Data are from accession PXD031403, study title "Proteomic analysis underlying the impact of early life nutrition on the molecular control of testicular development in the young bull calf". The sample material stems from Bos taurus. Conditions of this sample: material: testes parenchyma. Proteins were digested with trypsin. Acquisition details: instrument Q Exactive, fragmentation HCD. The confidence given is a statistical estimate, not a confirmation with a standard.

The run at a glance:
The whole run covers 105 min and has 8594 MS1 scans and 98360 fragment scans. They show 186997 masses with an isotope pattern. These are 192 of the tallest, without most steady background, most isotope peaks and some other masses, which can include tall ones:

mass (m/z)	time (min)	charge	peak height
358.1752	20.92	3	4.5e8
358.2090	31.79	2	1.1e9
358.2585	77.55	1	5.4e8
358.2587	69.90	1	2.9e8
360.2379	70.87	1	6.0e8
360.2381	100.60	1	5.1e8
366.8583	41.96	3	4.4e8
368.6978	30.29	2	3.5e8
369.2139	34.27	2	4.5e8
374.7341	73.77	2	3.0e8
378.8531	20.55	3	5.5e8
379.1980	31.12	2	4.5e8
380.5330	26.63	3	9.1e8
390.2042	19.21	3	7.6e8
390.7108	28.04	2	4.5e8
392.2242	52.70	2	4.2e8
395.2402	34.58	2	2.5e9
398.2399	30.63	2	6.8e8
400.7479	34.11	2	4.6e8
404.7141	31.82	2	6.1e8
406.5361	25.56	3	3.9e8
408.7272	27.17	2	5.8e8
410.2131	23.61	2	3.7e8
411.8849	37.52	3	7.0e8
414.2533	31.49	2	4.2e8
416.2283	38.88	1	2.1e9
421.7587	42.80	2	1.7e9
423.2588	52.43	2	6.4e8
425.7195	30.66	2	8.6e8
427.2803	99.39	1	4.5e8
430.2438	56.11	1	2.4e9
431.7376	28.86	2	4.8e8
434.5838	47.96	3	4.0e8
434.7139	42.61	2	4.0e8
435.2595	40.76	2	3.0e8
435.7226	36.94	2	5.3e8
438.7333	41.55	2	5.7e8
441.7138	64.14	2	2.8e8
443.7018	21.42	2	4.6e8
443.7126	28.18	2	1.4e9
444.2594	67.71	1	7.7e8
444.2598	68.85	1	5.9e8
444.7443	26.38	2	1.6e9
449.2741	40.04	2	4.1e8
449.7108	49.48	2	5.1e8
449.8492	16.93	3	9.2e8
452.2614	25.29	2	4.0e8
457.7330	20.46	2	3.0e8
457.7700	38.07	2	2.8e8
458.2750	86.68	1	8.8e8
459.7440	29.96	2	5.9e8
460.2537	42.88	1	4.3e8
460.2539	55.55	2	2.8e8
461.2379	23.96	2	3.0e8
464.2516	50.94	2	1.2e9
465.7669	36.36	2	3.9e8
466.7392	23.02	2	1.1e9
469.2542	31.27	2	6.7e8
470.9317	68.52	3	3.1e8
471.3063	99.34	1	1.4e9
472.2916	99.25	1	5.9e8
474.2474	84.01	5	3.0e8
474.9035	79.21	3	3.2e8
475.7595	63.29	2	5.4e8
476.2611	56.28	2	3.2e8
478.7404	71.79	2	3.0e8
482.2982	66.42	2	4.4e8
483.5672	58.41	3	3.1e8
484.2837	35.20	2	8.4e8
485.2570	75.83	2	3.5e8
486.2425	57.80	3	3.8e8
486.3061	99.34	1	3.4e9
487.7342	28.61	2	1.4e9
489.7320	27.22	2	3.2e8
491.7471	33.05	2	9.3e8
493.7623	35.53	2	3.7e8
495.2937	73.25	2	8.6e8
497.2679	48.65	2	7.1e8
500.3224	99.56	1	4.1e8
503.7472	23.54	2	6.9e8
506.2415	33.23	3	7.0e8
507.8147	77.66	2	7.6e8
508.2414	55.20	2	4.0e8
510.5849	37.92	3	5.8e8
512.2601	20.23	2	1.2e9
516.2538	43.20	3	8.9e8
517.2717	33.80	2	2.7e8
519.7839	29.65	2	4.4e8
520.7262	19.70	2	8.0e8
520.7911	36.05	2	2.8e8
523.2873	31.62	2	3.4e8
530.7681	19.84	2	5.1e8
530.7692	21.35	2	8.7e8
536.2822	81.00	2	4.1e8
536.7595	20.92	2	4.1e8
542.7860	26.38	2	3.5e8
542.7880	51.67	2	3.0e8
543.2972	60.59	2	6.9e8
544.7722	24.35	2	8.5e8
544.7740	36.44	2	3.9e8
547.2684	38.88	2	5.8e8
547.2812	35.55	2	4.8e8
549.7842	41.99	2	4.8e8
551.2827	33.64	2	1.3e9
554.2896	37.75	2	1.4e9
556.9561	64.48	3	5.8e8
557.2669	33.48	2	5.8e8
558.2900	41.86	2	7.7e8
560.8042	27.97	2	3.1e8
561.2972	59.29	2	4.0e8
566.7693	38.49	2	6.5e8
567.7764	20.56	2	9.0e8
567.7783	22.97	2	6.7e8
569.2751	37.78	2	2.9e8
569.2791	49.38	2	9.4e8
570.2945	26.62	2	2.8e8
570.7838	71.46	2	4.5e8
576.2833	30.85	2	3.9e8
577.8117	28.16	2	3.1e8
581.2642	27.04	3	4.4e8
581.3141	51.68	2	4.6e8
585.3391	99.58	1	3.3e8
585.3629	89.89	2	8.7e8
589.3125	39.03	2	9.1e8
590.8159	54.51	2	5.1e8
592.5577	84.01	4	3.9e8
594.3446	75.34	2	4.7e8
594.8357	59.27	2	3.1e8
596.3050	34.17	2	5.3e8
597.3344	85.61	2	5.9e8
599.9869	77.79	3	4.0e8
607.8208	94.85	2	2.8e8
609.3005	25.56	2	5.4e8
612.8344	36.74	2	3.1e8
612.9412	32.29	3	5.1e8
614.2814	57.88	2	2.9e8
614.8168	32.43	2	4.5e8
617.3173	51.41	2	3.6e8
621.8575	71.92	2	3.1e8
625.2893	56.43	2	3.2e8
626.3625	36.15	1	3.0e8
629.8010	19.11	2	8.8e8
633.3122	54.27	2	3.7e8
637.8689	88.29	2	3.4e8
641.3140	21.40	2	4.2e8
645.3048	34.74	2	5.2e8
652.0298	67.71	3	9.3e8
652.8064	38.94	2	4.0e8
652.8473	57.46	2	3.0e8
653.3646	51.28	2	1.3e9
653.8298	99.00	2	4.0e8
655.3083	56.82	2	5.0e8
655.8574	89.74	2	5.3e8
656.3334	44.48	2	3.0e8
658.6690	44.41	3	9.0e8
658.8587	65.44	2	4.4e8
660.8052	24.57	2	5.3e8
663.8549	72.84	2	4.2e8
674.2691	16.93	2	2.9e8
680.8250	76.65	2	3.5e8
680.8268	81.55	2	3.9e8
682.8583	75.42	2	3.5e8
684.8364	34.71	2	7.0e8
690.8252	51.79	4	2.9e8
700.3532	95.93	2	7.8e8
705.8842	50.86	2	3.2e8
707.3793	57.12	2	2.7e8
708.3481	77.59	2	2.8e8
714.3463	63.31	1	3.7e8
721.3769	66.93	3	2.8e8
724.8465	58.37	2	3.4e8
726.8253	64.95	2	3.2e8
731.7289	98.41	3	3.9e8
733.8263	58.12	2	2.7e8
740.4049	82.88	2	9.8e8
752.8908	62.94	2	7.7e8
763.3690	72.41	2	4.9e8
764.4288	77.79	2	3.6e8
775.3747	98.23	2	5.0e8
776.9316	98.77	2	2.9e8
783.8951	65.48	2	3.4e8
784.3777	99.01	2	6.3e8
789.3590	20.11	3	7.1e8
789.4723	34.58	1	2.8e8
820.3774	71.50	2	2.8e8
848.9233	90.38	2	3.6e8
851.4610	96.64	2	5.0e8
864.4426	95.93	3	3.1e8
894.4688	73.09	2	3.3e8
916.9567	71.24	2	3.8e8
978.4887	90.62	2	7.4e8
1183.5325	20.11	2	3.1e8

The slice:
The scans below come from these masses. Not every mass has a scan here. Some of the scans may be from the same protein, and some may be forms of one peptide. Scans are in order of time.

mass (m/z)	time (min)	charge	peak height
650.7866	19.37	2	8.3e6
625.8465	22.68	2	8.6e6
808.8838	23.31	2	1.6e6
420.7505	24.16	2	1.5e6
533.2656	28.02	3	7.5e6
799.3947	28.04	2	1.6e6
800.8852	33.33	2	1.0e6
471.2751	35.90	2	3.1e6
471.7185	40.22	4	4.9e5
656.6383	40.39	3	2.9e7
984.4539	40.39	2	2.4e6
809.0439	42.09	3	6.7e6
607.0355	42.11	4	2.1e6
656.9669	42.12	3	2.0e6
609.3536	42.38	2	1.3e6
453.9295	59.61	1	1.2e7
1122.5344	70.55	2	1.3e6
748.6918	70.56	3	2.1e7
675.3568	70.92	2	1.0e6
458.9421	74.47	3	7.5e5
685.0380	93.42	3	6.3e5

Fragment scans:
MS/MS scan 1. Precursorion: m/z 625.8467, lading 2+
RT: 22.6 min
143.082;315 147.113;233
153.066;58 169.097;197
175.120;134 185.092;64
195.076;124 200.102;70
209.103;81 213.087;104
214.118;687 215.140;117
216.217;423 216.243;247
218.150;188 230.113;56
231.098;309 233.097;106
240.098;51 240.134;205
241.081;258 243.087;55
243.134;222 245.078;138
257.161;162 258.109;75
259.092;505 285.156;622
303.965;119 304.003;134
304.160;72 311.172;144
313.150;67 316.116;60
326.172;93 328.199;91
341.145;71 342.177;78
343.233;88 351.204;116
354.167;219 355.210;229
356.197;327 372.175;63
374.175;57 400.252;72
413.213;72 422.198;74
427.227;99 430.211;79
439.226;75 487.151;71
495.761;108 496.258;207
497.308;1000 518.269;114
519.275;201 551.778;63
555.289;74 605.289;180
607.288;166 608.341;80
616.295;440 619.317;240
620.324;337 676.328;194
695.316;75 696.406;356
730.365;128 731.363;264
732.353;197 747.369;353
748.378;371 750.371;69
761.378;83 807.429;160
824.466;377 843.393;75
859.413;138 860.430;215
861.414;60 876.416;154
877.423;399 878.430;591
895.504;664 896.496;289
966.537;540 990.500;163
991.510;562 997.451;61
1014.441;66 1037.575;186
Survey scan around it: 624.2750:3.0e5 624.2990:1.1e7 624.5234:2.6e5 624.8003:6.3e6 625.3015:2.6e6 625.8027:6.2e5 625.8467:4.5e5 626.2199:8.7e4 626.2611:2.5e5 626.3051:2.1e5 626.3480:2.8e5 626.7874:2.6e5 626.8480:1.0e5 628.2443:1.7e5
Assigned peaks:
147.11,y1 +K
343.23,y3 +PV
400.25,y4 +G
497.31,y5 +P
696.41,y7 +AQ
824.47,y8 +Q
895.50,y9 +A
966.54,y10 +A
1037.58,y11 +A
143.08,b2 +AA
214.12,b3 +A
285.16,b4 +A
356.20,b5 +A
427.23,b6 +A
555.29,b7 +Q
608.34,y6-17
807.43,y8-17
257.16,a4
328.20,a5
342.18,internal-AAAQ
351.20,internal-PGPV
Putative IDs:
1. AAAAAAQAQPGPVK (0.99)
From: Treacle ribosome biogenesis factor 1 (TCOF1, E1BHU1)

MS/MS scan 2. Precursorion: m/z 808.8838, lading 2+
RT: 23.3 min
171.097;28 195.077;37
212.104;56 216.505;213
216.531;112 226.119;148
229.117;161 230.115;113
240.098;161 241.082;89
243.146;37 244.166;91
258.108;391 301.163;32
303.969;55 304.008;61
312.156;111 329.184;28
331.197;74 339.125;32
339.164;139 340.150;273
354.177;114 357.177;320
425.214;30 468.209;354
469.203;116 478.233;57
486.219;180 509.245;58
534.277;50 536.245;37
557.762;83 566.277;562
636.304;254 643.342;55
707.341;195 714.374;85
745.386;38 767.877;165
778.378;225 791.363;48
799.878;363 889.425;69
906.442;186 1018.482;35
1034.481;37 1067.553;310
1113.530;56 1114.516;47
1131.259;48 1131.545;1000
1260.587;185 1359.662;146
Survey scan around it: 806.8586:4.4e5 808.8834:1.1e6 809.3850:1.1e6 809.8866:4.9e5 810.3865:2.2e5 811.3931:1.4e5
Assigned peaks:
244.17,y2 +PK
331.20,y3 +S
478.23,y4 +M[Oxidation]
636.30,y6 +GT
707.34,y7 +A
354.18,y7^2
778.38,y8 +A
906.44,y9 +Q
1131.55,y11 +PQ
566.28,y11^2
1260.59,y12 +E
1359.66,y13 +V
258.11,b2 +QE
357.18,b3 +V
486.22,b4 +E
643.34,y7-64
714.37,y8-64
1067.55,y11-64
1113.53,y11-18
1114.52,y11-17
534.28,y11-64^2
557.76,y11-17^2
240.10,b2-18
241.08,b2-17
339.16,b3-18
340.15,b3-17
468.21,b4-18
230.12,a2
329.18,a3
799.88,precursor-18^2
226.12,internal-PQ
229.12,internal-EV
425.21,internal-PQQA
Putative IDs:
1. QEVEPQQAAGTM[Oxidation]SPK (0.99)
From: Treacle ribosome biogenesis factor 1 (TCOF1, E1BHU1)

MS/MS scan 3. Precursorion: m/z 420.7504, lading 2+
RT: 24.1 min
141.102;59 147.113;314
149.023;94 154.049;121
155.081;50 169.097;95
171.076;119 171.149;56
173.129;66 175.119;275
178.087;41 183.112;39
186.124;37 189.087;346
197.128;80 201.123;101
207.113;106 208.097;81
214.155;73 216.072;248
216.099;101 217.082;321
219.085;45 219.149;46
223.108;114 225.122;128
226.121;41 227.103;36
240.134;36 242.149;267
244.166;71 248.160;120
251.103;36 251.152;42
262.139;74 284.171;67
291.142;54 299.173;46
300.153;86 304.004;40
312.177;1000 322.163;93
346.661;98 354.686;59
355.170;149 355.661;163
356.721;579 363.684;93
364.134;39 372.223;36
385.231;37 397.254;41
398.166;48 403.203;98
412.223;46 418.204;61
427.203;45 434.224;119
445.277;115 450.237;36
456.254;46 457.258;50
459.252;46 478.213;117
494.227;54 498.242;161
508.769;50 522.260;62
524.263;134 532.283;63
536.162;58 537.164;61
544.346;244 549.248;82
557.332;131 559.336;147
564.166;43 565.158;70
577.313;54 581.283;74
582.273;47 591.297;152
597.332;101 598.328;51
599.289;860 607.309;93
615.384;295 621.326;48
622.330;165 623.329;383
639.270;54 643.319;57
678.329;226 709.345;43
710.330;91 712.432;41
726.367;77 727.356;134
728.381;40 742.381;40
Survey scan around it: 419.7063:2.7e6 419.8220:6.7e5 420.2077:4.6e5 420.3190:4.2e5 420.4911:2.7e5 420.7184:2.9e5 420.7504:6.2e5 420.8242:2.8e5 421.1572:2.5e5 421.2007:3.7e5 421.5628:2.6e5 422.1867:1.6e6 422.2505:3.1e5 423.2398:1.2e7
Assigned peaks:
147.11,y1 +K
445.28,y4 +AQV
544.35,y5 +V
615.38,y6 +A
712.43,y7 +P
356.72,y7^2
385.23,y8^2 +G
226.12,b3 +AGP
577.31,b7-18
Putative IDs:
1. AGPAVAQVK (0.90)
From: Treacle ribosome biogenesis factor 1 (TCOF1, E1BHU1)

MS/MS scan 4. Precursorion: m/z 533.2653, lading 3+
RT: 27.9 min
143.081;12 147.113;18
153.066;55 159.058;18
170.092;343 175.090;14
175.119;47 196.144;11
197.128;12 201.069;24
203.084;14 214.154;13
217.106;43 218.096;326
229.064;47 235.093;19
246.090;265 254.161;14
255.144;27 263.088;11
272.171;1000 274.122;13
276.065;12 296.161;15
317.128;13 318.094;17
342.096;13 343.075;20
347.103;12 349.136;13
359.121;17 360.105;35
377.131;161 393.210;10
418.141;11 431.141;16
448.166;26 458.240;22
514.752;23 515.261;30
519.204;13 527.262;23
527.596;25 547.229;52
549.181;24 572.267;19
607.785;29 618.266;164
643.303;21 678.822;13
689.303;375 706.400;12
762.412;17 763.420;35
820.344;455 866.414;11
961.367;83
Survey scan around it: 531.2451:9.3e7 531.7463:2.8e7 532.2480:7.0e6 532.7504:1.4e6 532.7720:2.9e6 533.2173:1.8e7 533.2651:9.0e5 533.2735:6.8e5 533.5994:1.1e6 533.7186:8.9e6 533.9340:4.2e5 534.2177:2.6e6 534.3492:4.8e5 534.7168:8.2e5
Assigned peaks:
147.11,y1 +K
393.21,y7^2
514.75,y10^2 +GGE
572.27,y11^2 +D
607.79,y12^2 +A
643.30,y13^2 +A
678.82,y14^2 +A
296.16,b3-17
214.15,a2
527.26,precursor-18^3
527.60,precursor-18^3+i
Putative IDs:
1. QLAAADGGEHVVSSEK (0.90)
From: Treacle ribosome biogenesis factor 1 (TCOF1, E1BHU1)
Further peaks fit a co-eluting peptide: NMMAAC[Carbamidomethyl]DPR (2+), giving y1 175.12, b2 246.09, y2 272.17, b3 377.13, b4 448.17, b5 519.20, y4 547.23, y5 618.27, y6 689.30, y7 820.34

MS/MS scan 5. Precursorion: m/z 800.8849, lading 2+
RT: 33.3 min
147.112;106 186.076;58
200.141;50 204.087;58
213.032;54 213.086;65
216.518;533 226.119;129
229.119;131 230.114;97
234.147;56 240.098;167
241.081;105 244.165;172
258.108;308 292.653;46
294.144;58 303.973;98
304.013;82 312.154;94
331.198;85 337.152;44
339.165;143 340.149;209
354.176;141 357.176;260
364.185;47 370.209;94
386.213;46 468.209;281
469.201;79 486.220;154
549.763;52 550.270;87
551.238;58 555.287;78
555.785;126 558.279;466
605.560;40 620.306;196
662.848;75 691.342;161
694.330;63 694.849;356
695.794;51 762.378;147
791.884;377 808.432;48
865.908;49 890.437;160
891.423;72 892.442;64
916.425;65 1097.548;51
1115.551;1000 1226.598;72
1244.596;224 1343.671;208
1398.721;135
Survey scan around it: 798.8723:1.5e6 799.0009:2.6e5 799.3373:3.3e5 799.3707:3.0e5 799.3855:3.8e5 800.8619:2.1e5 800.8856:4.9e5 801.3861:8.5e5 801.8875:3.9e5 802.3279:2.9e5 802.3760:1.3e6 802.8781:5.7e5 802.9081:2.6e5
Compared with scan 2, this peptide measures about 16.00 Da lighter. The peaks in common include that scan's b2, b3, b4, y2 and y3. Moved by the same mass: that scan's y6 to 620.31, y7 to 691.34, y8 to 762.38, y9 to 890.44, y11 to 1115.55.
Assigned peaks:
147.11,y1 +K
244.17,y2 +P
331.20,y3 +S
620.31,y6 +GTM
691.34,y7 +A
762.38,y8 +A
890.44,y9 +Q
1115.55,y11 +PQ
558.28,y11^2
1244.60,y12 +E
1343.67,y13 +V
258.11,b2 +QE
357.18,b3 +V
486.22,b4 +E
1097.55,y11-18
549.76,y11-17^2
240.10,b2-18
241.08,b2-17
339.17,b3-18
340.15,b3-17
468.21,b4-18
230.11,a2
791.88,precursor-18^2
226.12,internal-PQ
229.12,internal-EV
354.18,internal-PQQ
Putative IDs:
1. QEVEPQQAAGTMSPK (0.99)
From: Treacle ribosome biogenesis factor 1 (TCOF1, E1BHU1)

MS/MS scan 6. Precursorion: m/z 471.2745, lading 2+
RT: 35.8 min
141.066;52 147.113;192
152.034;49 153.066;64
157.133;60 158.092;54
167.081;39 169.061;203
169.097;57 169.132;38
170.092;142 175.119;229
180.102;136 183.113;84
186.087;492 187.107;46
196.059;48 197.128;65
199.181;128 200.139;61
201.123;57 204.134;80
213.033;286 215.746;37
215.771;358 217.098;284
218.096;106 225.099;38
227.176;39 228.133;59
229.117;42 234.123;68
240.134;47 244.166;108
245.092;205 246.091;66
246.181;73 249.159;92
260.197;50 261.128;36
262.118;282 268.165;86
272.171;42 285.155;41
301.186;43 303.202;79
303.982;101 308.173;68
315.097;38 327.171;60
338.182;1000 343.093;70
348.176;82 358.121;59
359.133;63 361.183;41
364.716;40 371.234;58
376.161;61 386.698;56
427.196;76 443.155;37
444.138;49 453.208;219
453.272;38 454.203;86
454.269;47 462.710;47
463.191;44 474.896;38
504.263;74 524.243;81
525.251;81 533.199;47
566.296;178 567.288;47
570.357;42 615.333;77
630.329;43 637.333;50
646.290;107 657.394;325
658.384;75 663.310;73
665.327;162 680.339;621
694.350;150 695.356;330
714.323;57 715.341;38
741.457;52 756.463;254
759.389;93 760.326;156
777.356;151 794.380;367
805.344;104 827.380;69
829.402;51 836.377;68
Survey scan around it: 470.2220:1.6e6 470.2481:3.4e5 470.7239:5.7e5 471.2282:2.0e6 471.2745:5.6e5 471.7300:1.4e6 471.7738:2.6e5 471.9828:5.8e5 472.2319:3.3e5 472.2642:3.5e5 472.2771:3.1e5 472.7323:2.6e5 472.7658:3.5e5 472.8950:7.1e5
Assigned peaks:
147.11,y1 +K
204.13,y2 +G
303.20,y3 +V
570.36,y6 +VPA
657.39,y7 +S
756.46,y8 +V
186.09,b2 +GQ
285.16,b3 +V
187.11,y2-17
454.27,y5-17
169.06,b2-17
158.09,a2
Putative IDs:
1. GQVSVPAVGK (0.99)
From: Treacle ribosome biogenesis factor 1 (TCOF1, E1BHU1)
Further peaks fit a co-eluting peptide: NMGLYGER (2+), giving y1 175.12, b2 246.09, y3 361.18, y4 524.24, y5 637.33, y6 694.35

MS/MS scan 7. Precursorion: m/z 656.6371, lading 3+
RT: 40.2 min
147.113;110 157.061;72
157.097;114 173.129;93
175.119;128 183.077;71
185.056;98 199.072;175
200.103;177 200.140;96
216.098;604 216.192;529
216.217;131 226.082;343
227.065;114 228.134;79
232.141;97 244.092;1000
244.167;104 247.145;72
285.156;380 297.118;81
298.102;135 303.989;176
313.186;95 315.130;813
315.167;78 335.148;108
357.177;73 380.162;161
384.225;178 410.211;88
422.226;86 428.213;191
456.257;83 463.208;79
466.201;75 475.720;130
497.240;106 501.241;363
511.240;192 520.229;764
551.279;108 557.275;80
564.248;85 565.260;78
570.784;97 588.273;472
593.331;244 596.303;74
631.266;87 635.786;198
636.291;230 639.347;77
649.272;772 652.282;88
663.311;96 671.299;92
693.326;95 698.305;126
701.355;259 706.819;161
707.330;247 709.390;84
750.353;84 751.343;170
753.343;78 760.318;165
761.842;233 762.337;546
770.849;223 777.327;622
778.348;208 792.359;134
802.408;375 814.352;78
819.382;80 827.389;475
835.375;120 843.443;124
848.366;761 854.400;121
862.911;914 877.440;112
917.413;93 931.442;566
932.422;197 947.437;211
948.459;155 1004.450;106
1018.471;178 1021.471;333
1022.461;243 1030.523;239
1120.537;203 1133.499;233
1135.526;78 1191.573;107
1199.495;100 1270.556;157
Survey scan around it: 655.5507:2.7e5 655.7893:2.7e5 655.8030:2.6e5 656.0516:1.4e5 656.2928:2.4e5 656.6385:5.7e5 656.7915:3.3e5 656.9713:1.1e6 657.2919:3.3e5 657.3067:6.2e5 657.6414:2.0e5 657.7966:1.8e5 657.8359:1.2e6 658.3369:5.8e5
Assigned peaks:
175.12,y1 +R
335.15,y2 +C[Carbamidomethyl]
463.21,y3 +Q
520.23,y4 +G
649.27,y5 +E
777.33,y6 +Q
848.37,y7 +A
947.44,y8 +V
1018.47,y9 +A
1133.50,y10 +D
1270.56,y11 +H
635.79,y11^2
671.30,y12^2 +A
706.82,y13^2 +A
770.85,y14^2 +Q
827.39,y15^2 +I
862.91,y16^2 +A
244.09,b2 +NE
315.13,b3 +A
428.21,b4 +I
475.72,b9^2
1021.47,b10 +A
511.24,b10^2
1120.54,b11 +V
1191.57,b12 +A
753.34,b15^2 +QEG
631.27,y5-18
380.16,y6-18^2
698.31,y13-17^2
761.84,y14-18^2
762.34,y14-17^2
854.40,y16-17^2
226.08,b2-18
227.07,b2-17
297.12,b3-18
298.10,b3-17
932.42,b9-18
1004.45,b10-17
216.10,a2
200.10,internal-QA
313.19,internal-AIQ
357.18,internal-DAVA
384.23,internal-AIQA
636.29,y11^2+i
Putative IDs:
1. NEAIQAAHDAVAQEGQC[Carbamidomethyl]R (0.99)
From: Ubiquitin carboxyl-terminal hydrolase isozyme L1 (UCHL1, P23356)

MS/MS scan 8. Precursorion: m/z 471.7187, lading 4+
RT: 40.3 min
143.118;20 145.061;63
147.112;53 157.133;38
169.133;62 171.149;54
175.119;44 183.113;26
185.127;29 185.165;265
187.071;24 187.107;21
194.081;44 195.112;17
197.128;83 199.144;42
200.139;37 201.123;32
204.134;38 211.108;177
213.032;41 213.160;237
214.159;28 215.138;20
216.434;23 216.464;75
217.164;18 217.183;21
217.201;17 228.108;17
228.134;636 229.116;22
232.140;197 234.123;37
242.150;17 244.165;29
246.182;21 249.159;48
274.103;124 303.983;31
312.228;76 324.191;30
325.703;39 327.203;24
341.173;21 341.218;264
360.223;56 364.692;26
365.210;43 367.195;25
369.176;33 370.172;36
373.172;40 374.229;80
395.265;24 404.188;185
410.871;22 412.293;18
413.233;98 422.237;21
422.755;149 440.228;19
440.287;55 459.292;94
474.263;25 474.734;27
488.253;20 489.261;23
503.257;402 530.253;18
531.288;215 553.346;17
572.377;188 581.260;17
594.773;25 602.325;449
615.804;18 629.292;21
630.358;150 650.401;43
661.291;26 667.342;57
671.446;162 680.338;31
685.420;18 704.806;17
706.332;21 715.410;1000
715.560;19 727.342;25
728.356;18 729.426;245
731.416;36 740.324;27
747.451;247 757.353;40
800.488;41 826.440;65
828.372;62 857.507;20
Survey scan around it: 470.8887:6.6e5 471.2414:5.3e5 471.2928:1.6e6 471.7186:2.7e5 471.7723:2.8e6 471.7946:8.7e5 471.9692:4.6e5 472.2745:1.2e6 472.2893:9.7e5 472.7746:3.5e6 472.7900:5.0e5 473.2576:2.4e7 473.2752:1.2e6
Assigned peaks:
175.12,y1 +R
706.33,y5
474.73,y7^2 +LE
661.29,y10^2 +DEE
704.81,y11^2 +S
530.25,y8-18^2
594.77,y9-18^2
143.12,a2
244.17,a3
Putative IDs:
1. LGTGFSDEELEEHHQR (0.90)
From: DNA ligase (LIG1, A0A3S5ZPU0)
Further peaks fit a co-eluting peptide: VQLVVGDGR (2+), giving b2 228.13, y2 232.14, b3 341.22, y4 404.19, b4 440.29, y5 503.26, y6 602.33, y7 715.41

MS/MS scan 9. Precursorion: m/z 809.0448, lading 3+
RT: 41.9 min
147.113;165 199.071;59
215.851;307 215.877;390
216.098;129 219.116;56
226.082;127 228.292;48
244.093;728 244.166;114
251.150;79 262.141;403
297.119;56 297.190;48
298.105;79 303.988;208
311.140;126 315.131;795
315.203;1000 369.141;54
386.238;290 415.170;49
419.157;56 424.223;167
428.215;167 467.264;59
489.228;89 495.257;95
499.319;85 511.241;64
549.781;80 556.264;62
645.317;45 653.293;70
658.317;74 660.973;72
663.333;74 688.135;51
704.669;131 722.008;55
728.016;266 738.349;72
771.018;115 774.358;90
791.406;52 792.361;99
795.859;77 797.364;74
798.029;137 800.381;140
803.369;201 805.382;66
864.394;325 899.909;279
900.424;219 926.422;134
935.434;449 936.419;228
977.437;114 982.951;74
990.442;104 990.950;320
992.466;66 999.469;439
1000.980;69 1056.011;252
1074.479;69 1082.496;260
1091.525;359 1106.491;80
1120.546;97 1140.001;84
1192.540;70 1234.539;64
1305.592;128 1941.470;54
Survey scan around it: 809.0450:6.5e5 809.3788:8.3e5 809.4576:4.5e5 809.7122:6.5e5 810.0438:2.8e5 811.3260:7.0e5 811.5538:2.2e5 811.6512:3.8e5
Against scan 7, the neutral mass is about 457.22 Da heavier. Shared peaks include that scan's b2, b3, b4, b10^2 and b11. Moved by the same mass: scan 7's y2 to 792.36 (y6 here), y4 to 977.44 (y8 here), y5 to 1106.49 (y9 here), y6 to 1234.54 (y10 here), y7 to 1305.59 (y11 here).
Assigned peaks:
147.11,y1 +K
262.14,y2 +D
792.36,y6
977.44,y8 +GQ
489.23,y8^2
1106.49,y9 +E
1234.54,y10 +Q
1305.59,y11 +A
653.29,y11^2
738.35,y13^2 +AV
795.86,y14^2 +D
864.39,y15^2 +H
899.91,y16^2 +A
935.43,y17^2 +A
999.47,y18^2 +Q
1056.01,y19^2 +I
1091.53,y20^2 +A
728.02,y20^3
244.09,b2 +NE
315.13,b3 +A
428.22,b4 +I
556.26,b5 +Q
511.24,b10^2
1120.55,b11 +V
1082.50,b20^2
1140.00,b21^2 +D
774.36,y6-18
926.42,y17-18^2
990.44,y18-18^2
990.95,y18-17^2
226.08,b2-18
297.12,b3-18
298.11,b3-17
216.10,a2
803.37,precursor-17^3
Putative IDs:
1. NEAIQAAHDAVAQEGQC[Carbamidomethyl]RVDDK (0.99)
From: Ubiquitin carboxyl-terminal hydrolase isozyme L1 (UCHL1, P23356)

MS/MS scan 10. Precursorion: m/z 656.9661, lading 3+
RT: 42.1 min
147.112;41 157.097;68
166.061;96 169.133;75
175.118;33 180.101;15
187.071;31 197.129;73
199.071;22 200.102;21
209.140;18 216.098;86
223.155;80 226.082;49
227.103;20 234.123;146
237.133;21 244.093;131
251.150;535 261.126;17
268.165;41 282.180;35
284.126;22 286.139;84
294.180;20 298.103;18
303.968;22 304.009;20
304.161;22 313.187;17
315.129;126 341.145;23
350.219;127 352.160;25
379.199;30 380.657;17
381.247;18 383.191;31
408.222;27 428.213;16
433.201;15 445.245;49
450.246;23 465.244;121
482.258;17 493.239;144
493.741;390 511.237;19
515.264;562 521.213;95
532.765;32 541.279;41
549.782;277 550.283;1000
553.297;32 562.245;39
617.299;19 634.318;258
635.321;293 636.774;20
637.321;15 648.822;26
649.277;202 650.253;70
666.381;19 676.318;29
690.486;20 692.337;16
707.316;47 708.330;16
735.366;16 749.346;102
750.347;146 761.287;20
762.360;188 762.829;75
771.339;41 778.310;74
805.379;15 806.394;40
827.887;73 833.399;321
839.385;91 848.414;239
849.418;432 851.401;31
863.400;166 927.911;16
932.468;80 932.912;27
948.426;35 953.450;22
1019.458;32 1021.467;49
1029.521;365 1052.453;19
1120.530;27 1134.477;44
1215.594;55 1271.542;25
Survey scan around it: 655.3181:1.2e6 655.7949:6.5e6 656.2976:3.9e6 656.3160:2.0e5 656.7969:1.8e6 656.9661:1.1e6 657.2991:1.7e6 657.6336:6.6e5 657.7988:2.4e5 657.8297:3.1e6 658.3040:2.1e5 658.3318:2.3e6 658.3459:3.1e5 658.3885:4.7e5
Relative to scan 7, the neutral mass is about 0.99 Da heavier. Recurring here: that scan's b2, b3, b4, b10, b10^2, b11 and y1. Shifted by that mass: that scan's y4 to 521.21, y5 to 650.25, y6 to 778.31, y8 to 948.43, y9 to 1019.46.
Assigned peaks:
175.12,y1 +R
521.21,y4 +GQ[Deamidated]C[Carbamidomethyl]
650.25,y5 +E
778.31,y6 +Q
948.43,y8 +VA
1019.46,y9 +A
1134.48,y10 +D
1271.54,y11 +H
707.32,y13^2 +AA
771.34,y14^2 +Q
827.89,y15^2 +I
863.40,y16^2 +A
927.91,y17^2 +E
244.09,b2 +NE
315.13,b3 +A
428.21,b4 +I
1021.47,b10
511.24,b10^2
1120.53,b11 +V
761.29,y6-17
380.66,y6-18^2
762.83,y14-17^2
226.08,b2-18
298.10,b3-17
216.10,a2
Putative IDs:
1. NEAIQAAHDAVAQEGQ[Deamidated]C[Carbamidomethyl]R (0.95)
From: Ubiquitin carboxyl-terminal hydrolase isozyme L1 (UCHL1, P23356)

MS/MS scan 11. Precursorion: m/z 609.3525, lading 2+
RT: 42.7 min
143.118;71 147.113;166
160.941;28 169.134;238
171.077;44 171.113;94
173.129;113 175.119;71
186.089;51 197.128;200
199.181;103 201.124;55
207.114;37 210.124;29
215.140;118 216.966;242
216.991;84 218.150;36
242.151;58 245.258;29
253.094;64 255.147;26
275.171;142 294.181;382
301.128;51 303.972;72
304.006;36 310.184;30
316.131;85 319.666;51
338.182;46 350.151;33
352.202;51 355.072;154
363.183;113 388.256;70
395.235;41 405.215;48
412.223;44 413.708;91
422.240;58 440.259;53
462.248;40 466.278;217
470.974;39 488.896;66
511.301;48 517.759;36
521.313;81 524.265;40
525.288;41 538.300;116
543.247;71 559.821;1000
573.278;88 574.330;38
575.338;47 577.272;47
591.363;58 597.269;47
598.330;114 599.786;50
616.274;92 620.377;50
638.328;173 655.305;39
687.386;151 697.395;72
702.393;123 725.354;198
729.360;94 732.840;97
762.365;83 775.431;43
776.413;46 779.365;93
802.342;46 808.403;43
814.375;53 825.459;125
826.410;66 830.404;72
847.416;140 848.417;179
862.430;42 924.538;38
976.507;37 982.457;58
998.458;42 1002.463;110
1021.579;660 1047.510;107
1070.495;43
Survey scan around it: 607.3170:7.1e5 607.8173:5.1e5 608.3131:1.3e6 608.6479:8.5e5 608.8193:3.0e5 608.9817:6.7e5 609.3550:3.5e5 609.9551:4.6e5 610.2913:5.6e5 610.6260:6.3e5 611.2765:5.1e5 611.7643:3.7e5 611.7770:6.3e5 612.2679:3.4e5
Assigned peaks:
175.12,y1 +R
440.26,y4 +PAP
598.33,y6 +GT
697.40,y7 +V
825.46,y8 +Q
1021.58,y10 +PV
559.82,y11^2 +P
197.13,b2 +VP
294.18,b3 +P
521.31,b5 +VQ
620.38,b6 +V
255.15,y2-17
169.13,a2
422.24,internal-PPVQ
Putative IDs:
1. VPPVQVGTPAPR (0.99)
From: Treacle ribosome biogenesis factor 1 (TCOF1, E1BHU1)
Further peaks fit a co-eluting peptide: SLYHDITGDTSGDYRK (3+), giving y1 147.11, b2 201.12, y3 466.28, b5 616.27, y5 638.33, y6 725.35, b6 729.36, y7 826.41, b7 830.40, y9 998.46

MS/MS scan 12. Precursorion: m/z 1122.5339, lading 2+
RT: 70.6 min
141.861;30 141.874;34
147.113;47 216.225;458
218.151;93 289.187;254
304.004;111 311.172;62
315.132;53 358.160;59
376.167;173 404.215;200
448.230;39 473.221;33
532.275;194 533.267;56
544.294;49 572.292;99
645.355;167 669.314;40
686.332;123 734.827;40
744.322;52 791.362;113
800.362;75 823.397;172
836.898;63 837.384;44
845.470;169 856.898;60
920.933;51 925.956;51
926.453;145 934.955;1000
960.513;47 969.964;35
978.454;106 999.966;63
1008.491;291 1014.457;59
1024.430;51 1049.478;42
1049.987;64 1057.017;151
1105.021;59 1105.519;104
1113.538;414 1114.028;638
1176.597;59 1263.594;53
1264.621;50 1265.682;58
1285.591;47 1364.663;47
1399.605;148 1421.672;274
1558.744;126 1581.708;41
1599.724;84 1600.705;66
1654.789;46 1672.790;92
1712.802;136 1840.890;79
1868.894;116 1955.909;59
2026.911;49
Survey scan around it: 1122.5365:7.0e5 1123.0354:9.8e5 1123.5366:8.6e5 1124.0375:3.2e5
Assigned peaks:
147.11,y1 +K
218.15,y2 +A
289.19,y3 +A
404.22,y4 +D
532.28,y5 +Q
645.36,y6 +L
845.47,y8 +SL
960.51,y9 +D
1176.60,y11 +SE
1263.59,y12 +S
1364.66,y13 +T
1421.67,y14 +G
1558.74,y15 +H
1672.79,y16 +N
836.90,y16^2
1868.89,y18 +PV
934.96,y18^2
1008.49,y19^2 +F
1057.02,y20^2 +P
376.17,b3 +MPF
473.22,b4 +P
572.29,b5 +V
686.33,b6 +N
823.40,b7 +H
1399.61,b13
1599.72,b15 +SL
800.36,b15^2
1712.80,b16 +L
856.90,b16^2
920.93,b17^2 +Q
1955.91,b18 +D
978.45,b18^2
2026.91,b19 +A
1049.48,b20^2 +A
1654.79,y16-18
925.96,y18-18^2
926.45,y18-17^2
999.97,y19-17^2
358.16,b3-18
669.31,b6-17
1581.71,b15-18
791.36,b15-18^2
544.29,a5
1113.54,precursor-18^2
1114.03,precursor-17^2
311.17,internal-PVN
315.13,internal-QDA
448.23,internal-PVNH
1049.99,b20^2+i
Putative IDs:
1. MPFPVNHGTSSEDSLLQDAAK (0.99)
From: Ubiquitin carboxyl-terminal hydrolase isozyme L1 (UCHL1, P23356)

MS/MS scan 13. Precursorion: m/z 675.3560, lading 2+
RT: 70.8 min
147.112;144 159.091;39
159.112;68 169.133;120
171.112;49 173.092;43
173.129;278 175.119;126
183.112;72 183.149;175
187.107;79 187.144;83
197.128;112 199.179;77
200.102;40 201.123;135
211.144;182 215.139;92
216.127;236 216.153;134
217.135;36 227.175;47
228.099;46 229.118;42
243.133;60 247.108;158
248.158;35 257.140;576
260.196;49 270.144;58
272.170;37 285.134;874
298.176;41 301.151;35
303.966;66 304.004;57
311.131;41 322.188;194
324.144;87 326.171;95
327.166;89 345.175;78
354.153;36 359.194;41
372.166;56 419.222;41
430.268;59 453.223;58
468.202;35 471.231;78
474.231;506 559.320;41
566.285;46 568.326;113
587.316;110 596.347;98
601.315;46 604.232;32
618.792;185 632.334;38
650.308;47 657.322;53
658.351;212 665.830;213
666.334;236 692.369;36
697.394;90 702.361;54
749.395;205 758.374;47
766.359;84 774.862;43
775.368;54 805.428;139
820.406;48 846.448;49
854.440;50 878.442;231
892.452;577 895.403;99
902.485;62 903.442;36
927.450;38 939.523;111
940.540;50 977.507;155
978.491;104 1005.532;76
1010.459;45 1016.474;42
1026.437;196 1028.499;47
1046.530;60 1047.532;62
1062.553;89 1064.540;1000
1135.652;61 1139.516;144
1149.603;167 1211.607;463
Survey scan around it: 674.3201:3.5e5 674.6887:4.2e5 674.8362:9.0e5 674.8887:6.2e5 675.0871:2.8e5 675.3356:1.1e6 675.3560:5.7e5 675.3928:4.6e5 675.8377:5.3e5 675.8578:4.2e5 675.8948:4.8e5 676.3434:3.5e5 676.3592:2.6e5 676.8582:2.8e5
Assigned peaks:
175.12,y1 +R
474.23,y4 +PSD
587.32,y5 +I
658.35,y6 +A
805.43,y7 +F
892.45,y8 +S
1005.53,y9 +I
1062.55,y10 +G
1149.60,y11 +S
201.12,b2 +VT
345.18,b4 +SG
692.37,b7 +ISF
566.29,y11-18^2
183.11,b2-18
270.14,b3-18
327.17,b4-18
173.13,a2
298.18,internal-IPS
359.19,internal-TSGI
Putative IDs:
1. VTSGISFAIPSDR (0.99)
From: Serine protease HTRA2, mitochondrial (HTRA2, A0JNK3)

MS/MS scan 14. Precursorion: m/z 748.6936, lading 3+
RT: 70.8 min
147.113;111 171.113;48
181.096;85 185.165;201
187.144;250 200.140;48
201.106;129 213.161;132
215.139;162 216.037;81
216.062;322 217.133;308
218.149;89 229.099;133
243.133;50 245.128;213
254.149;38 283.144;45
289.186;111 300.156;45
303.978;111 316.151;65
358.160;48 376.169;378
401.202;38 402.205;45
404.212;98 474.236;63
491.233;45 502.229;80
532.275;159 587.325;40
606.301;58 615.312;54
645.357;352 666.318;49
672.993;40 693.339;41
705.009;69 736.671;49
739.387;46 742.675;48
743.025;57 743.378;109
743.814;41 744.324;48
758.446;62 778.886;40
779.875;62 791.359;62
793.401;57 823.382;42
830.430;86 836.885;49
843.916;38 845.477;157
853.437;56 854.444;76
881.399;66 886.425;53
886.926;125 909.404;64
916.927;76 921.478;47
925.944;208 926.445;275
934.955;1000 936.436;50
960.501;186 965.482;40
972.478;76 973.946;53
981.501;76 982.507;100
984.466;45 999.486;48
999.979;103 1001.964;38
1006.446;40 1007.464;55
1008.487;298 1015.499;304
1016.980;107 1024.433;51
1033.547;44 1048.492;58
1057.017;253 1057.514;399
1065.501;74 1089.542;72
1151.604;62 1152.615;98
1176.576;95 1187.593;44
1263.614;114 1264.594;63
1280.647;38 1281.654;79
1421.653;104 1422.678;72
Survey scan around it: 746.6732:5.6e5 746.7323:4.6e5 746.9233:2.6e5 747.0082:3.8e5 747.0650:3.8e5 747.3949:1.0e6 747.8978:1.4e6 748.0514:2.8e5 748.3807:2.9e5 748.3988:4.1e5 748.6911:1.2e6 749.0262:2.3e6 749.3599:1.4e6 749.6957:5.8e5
Same neutral mass as scan 12, in a different charge state and at about the same time. Shared peaks include that scan's y9, y11, y12, y14, y16^2, y18^2, y19^2 and y20^2.
Assigned peaks:
147.11,y1 +K
218.15,y2 +A
289.19,y3 +A
404.21,y4 +D
532.28,y5 +Q
645.36,y6 +L
758.45,y7 +L
845.48,y8 +S
960.50,y9 +D
1089.54,y10 +E
1176.58,y11 +S
1263.61,y12 +S
1421.65,y14 +GT
779.88,y15^2 +H
836.89,y16^2 +N
886.43,y17^2 +V
934.96,y18^2 +P
1008.49,y19^2 +F
1057.02,y20^2 +P
705.01,y20^3
229.10,b2 +MP
376.17,b3 +F
823.38,b7
491.23,b9^2 +GT
743.81,b14^2
200.14,y2-18
925.94,y18-18^2
926.45,y18-17^2
999.49,y19-18^2
999.98,y19-17^2
1048.49,y20-17^2
358.16,b3-18
791.36,b15-18^2
201.11,a2
742.68,precursor-18^3
743.03,precursor-17^3
217.13,internal-PF-28
245.13,internal-PF
316.15,internal-DSL
606.30,internal-PVNHGT
1057.51,y20^2+i
Putative IDs:
1. MPFPVNHGTSSEDSLLQDAAK (0.99)
From: Ubiquitin carboxyl-terminal hydrolase isozyme L1 (UCHL1, P23356)

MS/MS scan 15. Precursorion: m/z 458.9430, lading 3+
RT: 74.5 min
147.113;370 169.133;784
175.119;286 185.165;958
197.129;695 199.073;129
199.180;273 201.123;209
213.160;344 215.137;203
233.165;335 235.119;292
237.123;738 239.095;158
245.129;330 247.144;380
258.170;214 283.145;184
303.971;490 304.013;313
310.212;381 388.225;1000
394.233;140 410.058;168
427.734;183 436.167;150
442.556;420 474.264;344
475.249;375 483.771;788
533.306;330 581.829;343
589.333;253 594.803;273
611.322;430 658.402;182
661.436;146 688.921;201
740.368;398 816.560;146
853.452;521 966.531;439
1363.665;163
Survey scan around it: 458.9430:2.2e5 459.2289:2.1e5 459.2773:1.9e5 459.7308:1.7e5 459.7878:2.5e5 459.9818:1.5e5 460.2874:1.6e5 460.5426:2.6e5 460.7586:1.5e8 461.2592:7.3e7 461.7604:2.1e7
Assigned peaks:
175.12,y1 +R
474.26,y4 +GLE
611.32,y5 +H
740.37,y6 +E
853.45,y7 +L
966.53,y8 +L
483.77,y8^2
533.31,y9^2 +V
581.83,y10^2 +P
388.23,y10^3
213.16,b2 +IV
310.21,b3 +P
185.17,a2
Putative IDs:
1. IVPVLLEHGLER (0.99)
From: DNA ligase (LIG1, A0A3S5ZPU0)

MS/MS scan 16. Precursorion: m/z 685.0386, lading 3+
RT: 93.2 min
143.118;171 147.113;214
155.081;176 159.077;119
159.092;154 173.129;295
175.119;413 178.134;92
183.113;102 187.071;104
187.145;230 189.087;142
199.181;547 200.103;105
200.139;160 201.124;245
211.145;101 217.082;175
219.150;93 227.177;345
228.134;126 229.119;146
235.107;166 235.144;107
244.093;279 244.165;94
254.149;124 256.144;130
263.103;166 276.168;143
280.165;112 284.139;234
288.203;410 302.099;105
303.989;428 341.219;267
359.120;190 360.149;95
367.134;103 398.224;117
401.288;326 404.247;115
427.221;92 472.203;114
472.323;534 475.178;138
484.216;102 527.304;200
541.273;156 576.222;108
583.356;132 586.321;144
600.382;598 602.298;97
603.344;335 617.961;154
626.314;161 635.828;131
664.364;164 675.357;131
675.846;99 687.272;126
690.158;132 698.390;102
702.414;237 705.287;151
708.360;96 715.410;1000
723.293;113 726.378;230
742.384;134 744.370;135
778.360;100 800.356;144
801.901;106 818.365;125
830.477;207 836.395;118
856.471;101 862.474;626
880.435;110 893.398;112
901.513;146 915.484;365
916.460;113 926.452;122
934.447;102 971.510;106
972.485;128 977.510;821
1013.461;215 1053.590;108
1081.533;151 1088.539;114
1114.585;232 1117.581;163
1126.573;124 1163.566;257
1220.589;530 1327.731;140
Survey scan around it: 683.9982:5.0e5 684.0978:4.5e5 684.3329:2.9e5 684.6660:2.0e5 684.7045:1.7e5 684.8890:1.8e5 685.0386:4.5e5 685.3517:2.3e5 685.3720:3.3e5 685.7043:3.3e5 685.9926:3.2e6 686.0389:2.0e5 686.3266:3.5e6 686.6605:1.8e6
Assigned peaks:
147.11,y1 +K
404.25,y4 +SVA
603.34,y6 +QA
702.41,y7 +V
830.48,y8 +Q
901.51,y9 +A
1117.58,y11 +SE
1327.73,y13 +PL
664.36,y13^2
227.18,b2 +LL
726.38,b6
200.14,y2-18
201.12,y2-17
586.32,y6-17
708.36,b6-18
199.18,a2
698.39,a6
159.09,W immonium
Putative IDs:
1. LLSEPWPLSEAQVQASVAK (0.99)
From: Treacle ribosome biogenesis factor 1 (TCOF1, E1BHU1)
Further peaks fit a co-eluting peptide: STNGDTFLGGEDFDQALLR (3+), giving y1 175.12, b2 189.09, y2 288.20, b4 360.15, y3 401.29, y4 472.32, b5 475.18, b6 576.22, y5 600.38, y6 715.41, b7 723.29, y7 862.47, b9 893.40, y8 977.51, y10 1163.57, y11 1220.59

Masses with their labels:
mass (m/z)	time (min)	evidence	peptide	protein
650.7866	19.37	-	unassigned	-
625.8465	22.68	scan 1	AAAAAAQAQPGPVK	TCOF1
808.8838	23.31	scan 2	QEVEPQQAAGTM[Oxidation]SPK	TCOF1
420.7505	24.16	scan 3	AGPAVAQVK	TCOF1
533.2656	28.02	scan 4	QLAAADGGEHVVSSEK	TCOF1
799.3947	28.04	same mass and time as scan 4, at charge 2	QLAAADGGEHVVSSEK	TCOF1
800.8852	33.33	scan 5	QEVEPQQAAGTMSPK	TCOF1
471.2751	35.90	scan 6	GQVSVPAVGK	TCOF1
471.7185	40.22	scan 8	LGTGFSDEELEEHHQR	LIG1
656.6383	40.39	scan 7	NEAIQAAHDAVAQEGQC[Carbamidomethyl]R	UCHL1
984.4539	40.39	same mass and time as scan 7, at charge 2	NEAIQAAHDAVAQEGQC[Carbamidomethyl]R	UCHL1
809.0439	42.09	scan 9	NEAIQAAHDAVAQEGQC[Carbamidomethyl]RVDDK	UCHL1
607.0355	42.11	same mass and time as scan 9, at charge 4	NEAIQAAHDAVAQEGQC[Carbamidomethyl]RVDDK	UCHL1
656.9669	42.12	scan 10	NEAIQAAHDAVAQEGQ[Deamidated]C[Carbamidomethyl]R	UCHL1
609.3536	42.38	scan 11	VPPVQVGTPAPR	TCOF1
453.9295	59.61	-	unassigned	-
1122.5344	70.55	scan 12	MPFPVNHGTSSEDSLLQDAAK	UCHL1
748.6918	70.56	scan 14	MPFPVNHGTSSEDSLLQDAAK	UCHL1
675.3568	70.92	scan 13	VTSGISFAIPSDR	HTRA2
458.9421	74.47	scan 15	IVPVLLEHGLER	LIG1
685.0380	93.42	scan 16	LLSEPWPLSEAQVQASVAK	TCOF1

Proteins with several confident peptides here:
- Scans 1, 2, 3, 4, 5, 6, 11 and 16: 7 peptides of Treacle ribosome biogenesis factor 1 (TCOF1, E1BHU1). These scans cover residues 591-602, 682-690, 777-800, 1222-1236, 1271-1289 and 1338-1353 of its 1458 residues.
- Scans 7, 9, 10, 12 and 14: 3 peptides of Ubiquitin carboxyl-terminal hydrolase isozyme L1 (UCHL1, P23356). These scans cover residues 165-186 and 208-228 of its 252 residues.
- Scans 8 and 15: 2 peptides of DNA ligase (LIG1, A0A3S5ZPU0). These scans cover residues 665-676 and 945-960 of its 1068 residues.